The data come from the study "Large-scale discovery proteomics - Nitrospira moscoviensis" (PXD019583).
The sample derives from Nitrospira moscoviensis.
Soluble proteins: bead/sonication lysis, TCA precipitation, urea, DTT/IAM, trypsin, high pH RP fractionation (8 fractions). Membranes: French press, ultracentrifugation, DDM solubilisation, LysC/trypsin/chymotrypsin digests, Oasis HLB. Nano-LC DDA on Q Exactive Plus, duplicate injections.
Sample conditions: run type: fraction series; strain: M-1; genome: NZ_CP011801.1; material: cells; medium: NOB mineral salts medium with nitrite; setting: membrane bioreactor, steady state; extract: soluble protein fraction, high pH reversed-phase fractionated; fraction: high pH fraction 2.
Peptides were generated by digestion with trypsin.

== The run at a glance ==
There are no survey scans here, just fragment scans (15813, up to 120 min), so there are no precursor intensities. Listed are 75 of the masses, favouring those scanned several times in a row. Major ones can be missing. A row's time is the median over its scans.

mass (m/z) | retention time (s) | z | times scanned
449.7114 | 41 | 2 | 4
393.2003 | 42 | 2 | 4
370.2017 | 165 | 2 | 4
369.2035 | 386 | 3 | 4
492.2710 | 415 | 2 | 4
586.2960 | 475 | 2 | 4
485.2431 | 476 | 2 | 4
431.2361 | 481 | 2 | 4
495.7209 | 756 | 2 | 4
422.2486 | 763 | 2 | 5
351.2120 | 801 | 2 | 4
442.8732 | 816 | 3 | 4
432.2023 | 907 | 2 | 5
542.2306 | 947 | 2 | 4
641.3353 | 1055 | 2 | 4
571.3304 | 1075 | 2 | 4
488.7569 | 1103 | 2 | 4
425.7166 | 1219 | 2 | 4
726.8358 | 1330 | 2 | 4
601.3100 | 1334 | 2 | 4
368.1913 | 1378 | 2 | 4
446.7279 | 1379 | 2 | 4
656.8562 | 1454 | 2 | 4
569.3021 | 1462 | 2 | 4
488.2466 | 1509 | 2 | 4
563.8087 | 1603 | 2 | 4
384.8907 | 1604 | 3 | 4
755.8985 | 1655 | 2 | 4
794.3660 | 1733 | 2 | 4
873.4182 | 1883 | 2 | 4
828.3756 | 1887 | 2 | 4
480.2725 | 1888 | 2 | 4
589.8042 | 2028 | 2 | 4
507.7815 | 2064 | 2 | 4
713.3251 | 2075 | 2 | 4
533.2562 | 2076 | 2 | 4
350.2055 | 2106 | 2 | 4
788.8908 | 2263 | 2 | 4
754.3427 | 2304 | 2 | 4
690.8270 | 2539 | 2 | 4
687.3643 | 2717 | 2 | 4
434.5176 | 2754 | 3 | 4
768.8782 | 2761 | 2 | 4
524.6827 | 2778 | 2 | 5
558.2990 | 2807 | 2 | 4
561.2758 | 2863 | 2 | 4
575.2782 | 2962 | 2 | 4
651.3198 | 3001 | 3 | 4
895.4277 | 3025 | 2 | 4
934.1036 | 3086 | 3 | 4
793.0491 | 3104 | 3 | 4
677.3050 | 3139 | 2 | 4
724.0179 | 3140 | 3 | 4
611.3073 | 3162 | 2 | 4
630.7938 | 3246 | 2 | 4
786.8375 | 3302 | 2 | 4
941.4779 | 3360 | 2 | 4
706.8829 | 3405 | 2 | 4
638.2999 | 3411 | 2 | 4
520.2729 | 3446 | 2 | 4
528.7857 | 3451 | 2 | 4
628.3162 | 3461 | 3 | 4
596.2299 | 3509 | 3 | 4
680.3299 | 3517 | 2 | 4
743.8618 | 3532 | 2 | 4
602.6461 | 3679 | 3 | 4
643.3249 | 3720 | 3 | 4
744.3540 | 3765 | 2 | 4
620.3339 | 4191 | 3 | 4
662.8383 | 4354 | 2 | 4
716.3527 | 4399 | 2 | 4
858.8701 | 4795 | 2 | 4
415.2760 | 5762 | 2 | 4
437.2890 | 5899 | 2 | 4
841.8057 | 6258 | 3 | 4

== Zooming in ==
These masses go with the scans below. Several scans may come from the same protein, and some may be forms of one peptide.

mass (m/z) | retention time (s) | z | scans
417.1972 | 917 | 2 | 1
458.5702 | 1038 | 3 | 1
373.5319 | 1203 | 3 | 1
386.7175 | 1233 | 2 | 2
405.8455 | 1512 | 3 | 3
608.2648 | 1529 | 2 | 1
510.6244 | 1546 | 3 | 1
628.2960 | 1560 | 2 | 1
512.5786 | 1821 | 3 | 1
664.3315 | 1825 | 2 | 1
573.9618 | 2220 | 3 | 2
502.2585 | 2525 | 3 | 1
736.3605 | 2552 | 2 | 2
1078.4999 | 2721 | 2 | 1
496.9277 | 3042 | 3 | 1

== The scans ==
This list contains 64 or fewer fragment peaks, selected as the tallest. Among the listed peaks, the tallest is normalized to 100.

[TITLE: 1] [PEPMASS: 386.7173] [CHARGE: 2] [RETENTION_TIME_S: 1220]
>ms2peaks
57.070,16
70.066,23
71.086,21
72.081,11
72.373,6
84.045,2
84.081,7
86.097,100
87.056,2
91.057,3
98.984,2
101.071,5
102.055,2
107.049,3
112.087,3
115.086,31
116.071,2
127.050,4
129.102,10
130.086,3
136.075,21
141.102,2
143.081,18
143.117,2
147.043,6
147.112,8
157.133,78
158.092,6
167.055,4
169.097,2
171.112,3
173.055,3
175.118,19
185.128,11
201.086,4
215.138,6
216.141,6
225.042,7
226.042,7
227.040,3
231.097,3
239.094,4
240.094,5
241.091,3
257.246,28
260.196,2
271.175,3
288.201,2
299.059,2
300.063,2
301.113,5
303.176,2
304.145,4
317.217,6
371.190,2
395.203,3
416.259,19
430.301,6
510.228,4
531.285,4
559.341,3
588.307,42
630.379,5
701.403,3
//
Possible peptides:
1. ALGDQIR: 0.99
Source protein: mRNA interferase (NITMOv2_3294, A0A0K2GGD1)
Fragment annotation: 175.118 -> y1 +R; 288.201 -> y2 +I; 416.259 -> y3 +Q; 531.285 -> y4 +D; 588.307 -> y5 +G; 185.128 -> b2 +AL; 158.092 -> y1-NH3; 271.175 -> y2-NH3; 157.133 -> a2; 143.117 -> int. LG-CO; 171.112 -> int. LG; 173.055 -> int. GD; 301.113 -> int. GDQ; 84.045 -> immonium Q-NH3; 86.097 -> immonium L/I; 101.071 -> immonium Q; 112.087 -> immonium R-NH3

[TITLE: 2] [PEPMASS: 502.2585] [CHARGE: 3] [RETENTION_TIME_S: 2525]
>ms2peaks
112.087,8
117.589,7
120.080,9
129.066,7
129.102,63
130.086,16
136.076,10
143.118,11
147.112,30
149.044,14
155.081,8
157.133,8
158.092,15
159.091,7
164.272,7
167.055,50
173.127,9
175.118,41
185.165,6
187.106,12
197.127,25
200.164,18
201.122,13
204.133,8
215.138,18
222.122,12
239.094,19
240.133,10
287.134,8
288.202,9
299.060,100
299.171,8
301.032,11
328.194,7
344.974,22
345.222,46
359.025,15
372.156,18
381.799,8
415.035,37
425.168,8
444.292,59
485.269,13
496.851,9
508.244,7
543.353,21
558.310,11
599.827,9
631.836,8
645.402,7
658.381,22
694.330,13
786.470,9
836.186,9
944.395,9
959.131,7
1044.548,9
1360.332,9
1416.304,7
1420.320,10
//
Possible peptides:
1. ELM(+15.99)AEEKDVVGLR: 0.99
Source protein: Iron-sulfur cluster insertion protein ErpA 2 (erpA, A0A0K2GHP6)
Fragment annotation: 175.118 -> y1 +R; 288.202 -> y2 +L; 345.222 -> y3 +G; 444.292 -> y4 +V; 543.353 -> y5 +V; 658.381 -> y6 +D; 786.470 -> y7 +K; 1044.548 -> y9 +EE; 558.310 -> y10^2 +A; 631.836 -> y11^2 +M(+15.99); 158.092 -> y1-NH3; 328.194 -> y3-NH3; 372.156 -> b3-H2O; 944.395 -> b8-H2O; 215.138 -> a2; 112.087 -> immonium R-NH3

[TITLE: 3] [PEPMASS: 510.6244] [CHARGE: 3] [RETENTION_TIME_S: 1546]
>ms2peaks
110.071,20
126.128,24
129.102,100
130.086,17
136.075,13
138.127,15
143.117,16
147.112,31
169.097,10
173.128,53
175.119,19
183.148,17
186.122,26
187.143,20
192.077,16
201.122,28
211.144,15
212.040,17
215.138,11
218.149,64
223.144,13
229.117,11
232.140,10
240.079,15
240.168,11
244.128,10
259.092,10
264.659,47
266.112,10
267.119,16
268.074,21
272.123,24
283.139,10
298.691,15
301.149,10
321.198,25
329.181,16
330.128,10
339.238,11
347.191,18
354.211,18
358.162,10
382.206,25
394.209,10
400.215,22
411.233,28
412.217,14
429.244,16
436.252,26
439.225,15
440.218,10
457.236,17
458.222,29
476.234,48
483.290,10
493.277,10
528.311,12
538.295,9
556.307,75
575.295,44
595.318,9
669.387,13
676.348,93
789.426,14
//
Possible peptides: not identified

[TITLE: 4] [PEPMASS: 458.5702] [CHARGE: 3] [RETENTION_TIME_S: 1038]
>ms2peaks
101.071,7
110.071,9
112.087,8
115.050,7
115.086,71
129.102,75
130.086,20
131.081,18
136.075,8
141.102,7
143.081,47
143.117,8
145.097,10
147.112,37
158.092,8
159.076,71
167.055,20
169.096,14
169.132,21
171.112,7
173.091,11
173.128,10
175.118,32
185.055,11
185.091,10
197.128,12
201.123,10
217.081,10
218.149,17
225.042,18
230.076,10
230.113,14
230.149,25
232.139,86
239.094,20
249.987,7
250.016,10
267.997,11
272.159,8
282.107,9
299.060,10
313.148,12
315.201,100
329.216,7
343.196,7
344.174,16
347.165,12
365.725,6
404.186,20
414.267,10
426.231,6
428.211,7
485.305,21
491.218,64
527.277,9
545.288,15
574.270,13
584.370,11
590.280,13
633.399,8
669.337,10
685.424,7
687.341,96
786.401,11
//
Possible peptides:
1. AATDTKVPVSGN(+0.98)GR: 0.99
Source protein: ATP phosphoribosyltransferase (hisG, A0A0K2G8S0)
Fragment annotation: 175.118 -> y1 +R; 232.139 -> y2 +G; 347.165 -> y3 +N(+0.98); 404.186 -> y4 +G; 491.218 -> y5 +S; 590.280 -> y6 +V; 687.341 -> y7 +P; 344.174 -> y7^2; 786.401 -> y8 +V; 143.081 -> b2 +AA; 158.092 -> y1-NH3; 115.086 -> a2; 230.076 -> int. GN(+0.98)G; 329.216 -> int. TKV; 112.087 -> immonium R-NH3

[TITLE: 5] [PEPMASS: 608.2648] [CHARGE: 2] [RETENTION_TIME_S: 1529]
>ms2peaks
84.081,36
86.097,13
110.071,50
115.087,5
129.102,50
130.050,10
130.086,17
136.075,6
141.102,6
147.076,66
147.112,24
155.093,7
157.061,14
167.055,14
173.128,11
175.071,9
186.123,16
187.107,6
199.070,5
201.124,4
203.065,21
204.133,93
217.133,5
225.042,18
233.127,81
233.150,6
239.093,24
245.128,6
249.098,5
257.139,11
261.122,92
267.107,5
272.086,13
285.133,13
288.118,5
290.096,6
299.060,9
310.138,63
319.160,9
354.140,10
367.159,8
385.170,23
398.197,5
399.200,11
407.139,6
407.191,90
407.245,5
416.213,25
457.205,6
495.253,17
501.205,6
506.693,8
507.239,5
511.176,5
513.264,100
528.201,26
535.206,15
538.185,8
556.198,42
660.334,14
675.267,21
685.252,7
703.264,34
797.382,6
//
Possible peptides:
1. SDSEHFPPDGK: 0.99
Source protein: Exo-alpha-sialidase (NITMOv2_0447, A0A0K2G7E8)
Fragment annotation: 147.112 -> y1 +K; 204.133 -> y2 +G; 319.160 -> y3 +D; 416.213 -> y4 +P; 513.264 -> y5 +P; 257.139 -> y5^2; 660.334 -> y6 +F; 797.382 -> y7 +H; 399.200 -> y7^2; 507.239 -> y9^2 +SE; 203.065 -> b2 +SD; 290.096 -> b3 +S; 556.198 -> b5 +EH; 703.264 -> b6 +F; 129.102 -> y1-H2O; 130.086 -> y1-NH3; 186.123 -> y2-H2O; 187.107 -> y2-NH3; 398.197 -> y4-H2O; 495.253 -> y5-H2O; 272.086 -> b3-H2O; 538.185 -> b5-H2O; 685.252 -> b6-H2O; 175.071 -> a2; 528.201 -> a5; 675.267 -> a6; 217.133 -> int. FP-CO; 245.128 -> int. FP; 249.098 -> int. EH-H2O; 267.107 -> int. EH; 285.133 -> int. HF; 310.138 -> int. PPD; 354.140 -> int. SEH; 367.159 -> int. PPDG; 457.205 -> int. FPPD; 501.205 -> int. SEHF; 84.081 -> immonium K-NH3; 110.071 -> immonium H

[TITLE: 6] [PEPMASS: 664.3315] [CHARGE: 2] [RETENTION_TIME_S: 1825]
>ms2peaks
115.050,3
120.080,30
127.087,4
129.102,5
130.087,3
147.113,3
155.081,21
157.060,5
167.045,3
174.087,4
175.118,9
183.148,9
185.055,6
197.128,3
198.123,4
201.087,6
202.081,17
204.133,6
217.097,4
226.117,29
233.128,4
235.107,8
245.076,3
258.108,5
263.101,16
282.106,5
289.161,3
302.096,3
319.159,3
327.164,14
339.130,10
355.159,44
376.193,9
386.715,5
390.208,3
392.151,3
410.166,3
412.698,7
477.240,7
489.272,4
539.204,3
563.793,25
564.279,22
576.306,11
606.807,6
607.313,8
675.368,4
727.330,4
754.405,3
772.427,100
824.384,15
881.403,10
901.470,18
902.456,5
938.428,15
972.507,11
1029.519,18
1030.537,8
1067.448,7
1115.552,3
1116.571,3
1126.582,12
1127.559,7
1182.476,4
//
Possible peptides:
1. SNPGAEPVSLSGGR: 0.98
Source protein: Plastocyanin-like domain-containing protein (NITMOv2_4529, A0A0K2GIY6)
Fragment annotation: 175.118 -> y1 +R; 289.161 -> y3 +GG; 376.193 -> y4 +S; 489.272 -> y5 +L; 576.306 -> y6 +S; 675.368 -> y7 +V; 772.427 -> y8 +P; 386.715 -> y8^2; 901.470 -> y9 +E; 972.507 -> y10 +A; 1029.519 -> y11 +G; 1126.582 -> y12 +P; 563.793 -> y12^2; 202.081 -> b2 +SN; 185.055 -> b2-NH3; 282.106 -> b3-NH3; 339.130 -> b4-NH3; 410.166 -> b5-NH3; 539.204 -> b6-NH3; 174.087 -> a2; 115.050 -> int. GG; 127.087 -> int. PG-CO; 155.081 -> int. PG; 197.128 -> int. PV; 201.087 -> int. AE; 226.117 -> int. PGA; 258.108 -> int. GAE; 355.159 -> int. PGAE

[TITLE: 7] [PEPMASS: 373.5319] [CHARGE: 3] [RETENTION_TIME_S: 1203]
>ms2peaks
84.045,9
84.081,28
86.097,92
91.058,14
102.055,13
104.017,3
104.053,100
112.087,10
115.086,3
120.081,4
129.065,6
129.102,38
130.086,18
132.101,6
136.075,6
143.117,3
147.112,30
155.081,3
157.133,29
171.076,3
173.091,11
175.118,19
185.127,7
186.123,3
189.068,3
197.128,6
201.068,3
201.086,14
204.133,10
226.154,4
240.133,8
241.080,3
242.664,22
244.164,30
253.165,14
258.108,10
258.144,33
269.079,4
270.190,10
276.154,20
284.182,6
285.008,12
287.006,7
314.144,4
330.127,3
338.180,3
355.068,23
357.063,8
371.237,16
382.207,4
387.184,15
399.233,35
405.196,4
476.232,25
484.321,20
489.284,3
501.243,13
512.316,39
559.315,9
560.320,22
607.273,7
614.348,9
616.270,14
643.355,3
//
Possible peptides:
1. IRELMAEEK: 0.99
Source protein: Iron-sulfur cluster insertion protein ErpA 2 (erpA, A0A0K2GHP6)
Fragment annotation: 147.112 -> y1 +K; 276.154 -> y2 +E; 405.196 -> y3 +E; 476.232 -> y4 +A; 607.273 -> y5 +M; 270.190 -> b2 +IR; 399.233 -> b3 +E; 512.316 -> b4 +L; 643.355 -> b5 +M; 129.102 -> y1-H2O; 130.086 -> y1-NH3; 258.144 -> y2-H2O; 387.184 -> y3-H2O; 253.165 -> b2-NH3; 382.207 -> b3-NH3; 371.237 -> a3; 484.321 -> a4; 173.091 -> int. AE-CO; 201.086 -> int. AE; 330.127 -> int. AEE; 84.045 -> immonium E-H2O; 84.081 -> immonium K-NH3; 86.097 -> immonium L/I; 102.055 -> immonium E; 104.053 -> immonium M; 112.087 -> immonium R-NH3

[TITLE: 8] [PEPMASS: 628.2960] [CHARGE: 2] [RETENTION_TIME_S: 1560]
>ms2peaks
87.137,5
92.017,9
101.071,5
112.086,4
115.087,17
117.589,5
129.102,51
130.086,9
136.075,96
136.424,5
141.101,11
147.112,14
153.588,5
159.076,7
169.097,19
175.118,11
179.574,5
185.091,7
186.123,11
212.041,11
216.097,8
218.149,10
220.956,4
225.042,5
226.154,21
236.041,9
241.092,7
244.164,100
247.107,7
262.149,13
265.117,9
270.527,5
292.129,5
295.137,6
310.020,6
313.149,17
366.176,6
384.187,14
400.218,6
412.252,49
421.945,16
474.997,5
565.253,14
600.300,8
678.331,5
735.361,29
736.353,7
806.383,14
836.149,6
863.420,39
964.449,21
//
Possible peptides:
1. AGYTGAGLSSESR: 0.99
Source protein: ATP phosphoribosyltransferase (hisG, A0A0K2G8S0)
Fragment annotation: 175.118 -> y1 +R; 262.149 -> y2 +S; 565.253 -> y5 +SSE; 678.331 -> y6 +L; 735.361 -> y7 +G; 863.420 -> y9 +GA; 292.129 -> b3 +AGY; 101.071 -> a2; 112.086 -> immonium R-NH3; 136.075 -> immonium Y

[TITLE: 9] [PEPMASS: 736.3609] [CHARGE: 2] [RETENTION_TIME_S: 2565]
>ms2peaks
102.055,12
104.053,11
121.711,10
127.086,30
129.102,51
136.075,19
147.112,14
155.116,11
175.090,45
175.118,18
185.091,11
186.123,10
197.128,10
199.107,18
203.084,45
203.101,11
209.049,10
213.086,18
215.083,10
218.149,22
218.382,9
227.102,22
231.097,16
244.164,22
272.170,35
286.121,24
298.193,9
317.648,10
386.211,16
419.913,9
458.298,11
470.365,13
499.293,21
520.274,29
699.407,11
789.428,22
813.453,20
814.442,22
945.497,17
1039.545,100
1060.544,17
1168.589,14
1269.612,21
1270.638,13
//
Possible peptides:
1. AMTEPENTVLNPR: 0.99
Source protein: Plastocyanin-like domain-containing protein (NITMOv2_4529, A0A0K2GIY6)
Fragment annotation: 175.118 -> y1 +R; 272.170 -> y2 +P; 386.211 -> y3 +N; 499.293 -> y4 +L; 699.407 -> y6 +TV; 813.453 -> y7 +N; 1039.545 -> y9 +PE; 520.274 -> y9^2; 1168.589 -> y10 +E; 203.084 -> b2 +AM; 286.121 -> b3-H2O; 175.090 -> a2; 199.107 -> int. EP-CO; 203.101 -> int. TE-CO; 213.086 -> int. TE-H2O; 227.102 -> int. EP; 231.097 -> int. TE; 102.055 -> immonium E; 104.053 -> immonium M

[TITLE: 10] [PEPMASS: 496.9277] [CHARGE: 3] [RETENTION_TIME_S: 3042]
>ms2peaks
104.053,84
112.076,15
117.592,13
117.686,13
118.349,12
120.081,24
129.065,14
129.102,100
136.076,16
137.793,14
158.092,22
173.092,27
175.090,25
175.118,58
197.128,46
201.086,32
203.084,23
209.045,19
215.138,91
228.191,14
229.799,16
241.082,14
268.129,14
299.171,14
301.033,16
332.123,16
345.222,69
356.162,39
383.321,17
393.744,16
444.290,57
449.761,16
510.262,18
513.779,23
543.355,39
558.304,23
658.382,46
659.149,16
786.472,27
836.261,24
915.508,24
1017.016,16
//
Compared with scan 2, the neutral mass is about 15.99 Da lighter. Shared peaks include that scan's y1, y3, y4, y5, y6, y7 and y10^2.
Possible peptides:
1. ELMAEEKDVVGLR: 0.99
Source protein: Iron-sulfur cluster insertion protein ErpA 2 (erpA, A0A0K2GHP6)
Fragment annotation: 175.118 -> y1 +R; 345.222 -> y3 +GL; 444.290 -> y4 +V; 543.355 -> y5 +V; 658.382 -> y6 +D; 786.472 -> y7 +K; 393.744 -> y7^2; 915.508 -> y8 +E; 558.304 -> y10^2 +AE; 158.092 -> y1-NH3; 513.779 -> y9-H2O^2; 356.162 -> b3-H2O; 215.138 -> a2; 173.092 -> int. AE-CO; 175.090 -> int. MA-CO; 201.086 -> int. AE; 203.084 -> int. MA; 332.123 -> int. MAE; 104.053 -> immonium M

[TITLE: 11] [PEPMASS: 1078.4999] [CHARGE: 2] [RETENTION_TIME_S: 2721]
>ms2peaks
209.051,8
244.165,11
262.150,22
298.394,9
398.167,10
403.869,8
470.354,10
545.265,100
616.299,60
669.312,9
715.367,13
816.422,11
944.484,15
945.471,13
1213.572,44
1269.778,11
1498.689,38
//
Possible peptides:
1. DSLGANVGNNPGDQTVAPGESR via the M+1 peak: 0.90
Source protein: Plastocyanin-like domain-containing protein (NITMOv2_4529, A0A0K2GIY6)
Fragment annotation: 262.150 -> y2 +SR; 545.265 -> y5 +PGE; 616.299 -> y6 +A; 715.367 -> y7 +V; 816.422 -> y8 +T; 944.484 -> y9 +Q; 1213.572 -> y12 +PGD; 1498.689 -> y15 +GNN; 398.167 -> int. PGDQ

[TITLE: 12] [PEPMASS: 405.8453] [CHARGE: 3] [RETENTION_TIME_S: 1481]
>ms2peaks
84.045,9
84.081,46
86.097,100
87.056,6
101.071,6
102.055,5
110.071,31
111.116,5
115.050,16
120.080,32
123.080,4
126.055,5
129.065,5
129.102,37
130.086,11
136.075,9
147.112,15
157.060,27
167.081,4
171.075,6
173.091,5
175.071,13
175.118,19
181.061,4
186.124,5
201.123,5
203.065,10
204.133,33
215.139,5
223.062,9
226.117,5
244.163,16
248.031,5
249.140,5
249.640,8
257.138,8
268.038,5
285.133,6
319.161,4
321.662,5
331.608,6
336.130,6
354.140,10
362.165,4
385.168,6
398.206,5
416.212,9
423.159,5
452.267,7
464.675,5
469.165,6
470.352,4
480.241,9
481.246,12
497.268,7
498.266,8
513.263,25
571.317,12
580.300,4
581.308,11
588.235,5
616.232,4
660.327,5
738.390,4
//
The same neutral mass as scan 5, in a different charge state. Recurring here: scan 5's b2, y1, y2, y3, y4, y5, y5^2 and y6.
Possible peptides:
1. SDSEHFPPDGK: 0.99
Source protein: Exo-alpha-sialidase (NITMOv2_0447, A0A0K2G7E8)
Fragment annotation: 147.112 -> y1 +K; 204.133 -> y2 +G; 319.161 -> y3 +D; 416.212 -> y4 +P; 513.263 -> y5 +P; 257.138 -> y5^2; 660.327 -> y6 +F; 203.065 -> b2 +SD; 129.102 -> y1-H2O; 130.086 -> y1-NH3; 186.124 -> y2-H2O; 398.206 -> y4-H2O; 321.662 -> y6-H2O^2; 175.071 -> a2; 336.130 -> int. SEH-H2O; 354.140 -> int. SEH; 469.165 -> int. DSEH; 84.045 -> immonium E-H2O; 84.081 -> immonium K-NH3; 102.055 -> immonium E; 110.071 -> immonium H; 120.080 -> immonium F

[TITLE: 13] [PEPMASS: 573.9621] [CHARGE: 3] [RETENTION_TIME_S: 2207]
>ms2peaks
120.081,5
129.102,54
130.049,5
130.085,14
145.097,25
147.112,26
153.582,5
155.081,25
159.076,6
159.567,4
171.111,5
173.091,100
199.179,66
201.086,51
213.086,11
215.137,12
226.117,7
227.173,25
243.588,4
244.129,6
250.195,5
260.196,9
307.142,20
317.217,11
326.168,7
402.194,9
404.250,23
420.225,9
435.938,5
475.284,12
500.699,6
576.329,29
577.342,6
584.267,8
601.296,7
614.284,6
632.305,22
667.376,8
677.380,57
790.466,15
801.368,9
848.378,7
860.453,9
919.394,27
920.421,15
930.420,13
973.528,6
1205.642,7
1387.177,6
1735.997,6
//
Possible peptides: no reliable match

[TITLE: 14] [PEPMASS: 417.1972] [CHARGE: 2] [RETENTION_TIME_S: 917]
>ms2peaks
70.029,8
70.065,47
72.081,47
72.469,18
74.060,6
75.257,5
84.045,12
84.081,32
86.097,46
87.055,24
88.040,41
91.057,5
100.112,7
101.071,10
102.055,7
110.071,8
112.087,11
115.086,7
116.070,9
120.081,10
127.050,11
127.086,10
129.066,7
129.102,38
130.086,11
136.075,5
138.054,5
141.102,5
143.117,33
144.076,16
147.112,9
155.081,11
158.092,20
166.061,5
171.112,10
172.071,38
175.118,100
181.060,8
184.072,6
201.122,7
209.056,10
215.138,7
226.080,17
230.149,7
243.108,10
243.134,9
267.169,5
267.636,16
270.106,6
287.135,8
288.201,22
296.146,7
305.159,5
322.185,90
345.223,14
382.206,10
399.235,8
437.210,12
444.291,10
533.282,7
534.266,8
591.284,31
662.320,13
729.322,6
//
Possible peptides:
1. NGAGPDFR: 0.99
Source protein: Plastocyanin-like domain-containing protein (NITMOv2_4529, A0A0K2GIY6)
Fragment annotation: 175.118 -> y1 +R; 322.185 -> y2 +F; 437.210 -> y3 +D; 534.266 -> y4 +P; 267.636 -> y4^2; 591.284 -> y5 +G; 296.146 -> y5^2; 662.320 -> y6 +A; 172.071 -> b2 +NG; 243.108 -> b3 +A; 158.092 -> y1-NH3; 305.159 -> y2-NH3; 226.080 -> b3-NH3; 87.055 -> a1; 144.076 -> a2; 101.071 -> int. GA-CO; 127.086 -> int. GP-CO; 129.066 -> int. GA; 155.081 -> int. GP; 270.106 -> int. GPD; 70.065 -> immonium P; 88.040 -> immonium D; 112.087 -> immonium R-NH3; 120.081 -> immonium F

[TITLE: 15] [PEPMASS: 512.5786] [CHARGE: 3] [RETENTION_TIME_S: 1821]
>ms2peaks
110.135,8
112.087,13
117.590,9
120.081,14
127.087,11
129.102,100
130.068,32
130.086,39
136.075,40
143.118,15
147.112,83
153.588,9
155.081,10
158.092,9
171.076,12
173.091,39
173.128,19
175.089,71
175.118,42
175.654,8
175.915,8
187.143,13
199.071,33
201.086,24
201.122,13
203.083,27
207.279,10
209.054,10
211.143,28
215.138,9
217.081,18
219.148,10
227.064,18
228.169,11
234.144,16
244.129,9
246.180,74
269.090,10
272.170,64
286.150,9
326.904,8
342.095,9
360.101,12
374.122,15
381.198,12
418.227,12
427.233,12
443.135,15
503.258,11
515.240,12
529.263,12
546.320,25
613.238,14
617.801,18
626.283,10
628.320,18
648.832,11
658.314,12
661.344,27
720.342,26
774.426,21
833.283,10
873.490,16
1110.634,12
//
Possible peptides:
1. MAEDDTVIDKGDVK: 0.99
Source protein: Iron-sulfur cluster insertion protein ErpA 2 (erpA, A0A0K2GHP6)
Fragment annotation: 147.112 -> y1 +K; 246.180 -> y2 +V; 418.227 -> y4 +GD; 546.320 -> y5 +K; 661.344 -> y6 +D; 774.426 -> y7 +I; 873.490 -> y8 +V; 203.083 -> b2 +MA; 129.102 -> y1-H2O; 130.086 -> y1-NH3; 228.169 -> y2-H2O; 658.314 -> y12-H2O^2; 175.089 -> a2; 360.101 -> int. EDD

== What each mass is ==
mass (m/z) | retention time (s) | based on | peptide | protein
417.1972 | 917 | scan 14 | NGAGPDFR | Plastocyanin-like domain-containing protein (A0A0K2GIY6)
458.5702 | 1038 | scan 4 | AATDTKVPVSGN(+0.98)GR | hisG
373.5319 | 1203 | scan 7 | IRELMAEEK | erpA
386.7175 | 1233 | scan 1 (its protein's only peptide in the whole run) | ALGDQIR | mRNA interferase (A0A0K2GGD1) (rests on one peptide)
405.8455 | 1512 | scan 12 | SDSEHFPPDGK | Exo-alpha-sialidase (A0A0K2G7E8)
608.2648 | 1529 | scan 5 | SDSEHFPPDGK | Exo-alpha-sialidase (A0A0K2G7E8)
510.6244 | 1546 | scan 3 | unassigned | -
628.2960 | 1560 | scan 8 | AGYTGAGLSSESR | hisG
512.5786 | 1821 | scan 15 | MAEDDTVIDKGDVK | erpA
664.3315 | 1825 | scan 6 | SNPGAEPVSLSGGR | Plastocyanin-like domain-containing protein (A0A0K2GIY6)
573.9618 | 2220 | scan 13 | unassigned | -
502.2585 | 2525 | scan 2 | ELM(+15.99)AEEKDVVGLR | erpA
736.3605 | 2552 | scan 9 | AMTEPENTVLNPR | Plastocyanin-like domain-containing protein (A0A0K2GIY6)
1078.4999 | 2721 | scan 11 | DSLGANVGNNPGDQTVAPGESR via the M+1 peak | Plastocyanin-like domain-containing protein (A0A0K2GIY6)
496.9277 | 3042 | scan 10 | ELMAEEKDVVGLR | erpA

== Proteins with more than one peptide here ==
- Scans 2, 7, 10 and 15: 3 peptides of Iron-sulfur cluster insertion protein ErpA 2 (erpA, A0A0K2GHP6). These scans cover residues 12-26 and 47-60 of its 106 residues.
- Scans 4 and 8: 2 peptides of ATP phosphoribosyltransferase (hisG, A0A0K2G8S0). These scans cover residues 26-38 and 209-222 of its 236 residues.
- Scans 6, 9, 11 and 14: 4 peptides of Plastocyanin-like domain-containing protein (NITMOv2_4529, A0A0K2GIY6). These scans cover residues 113-126, 324-331, 635-647 and 1316-1337 of its 1610 residues.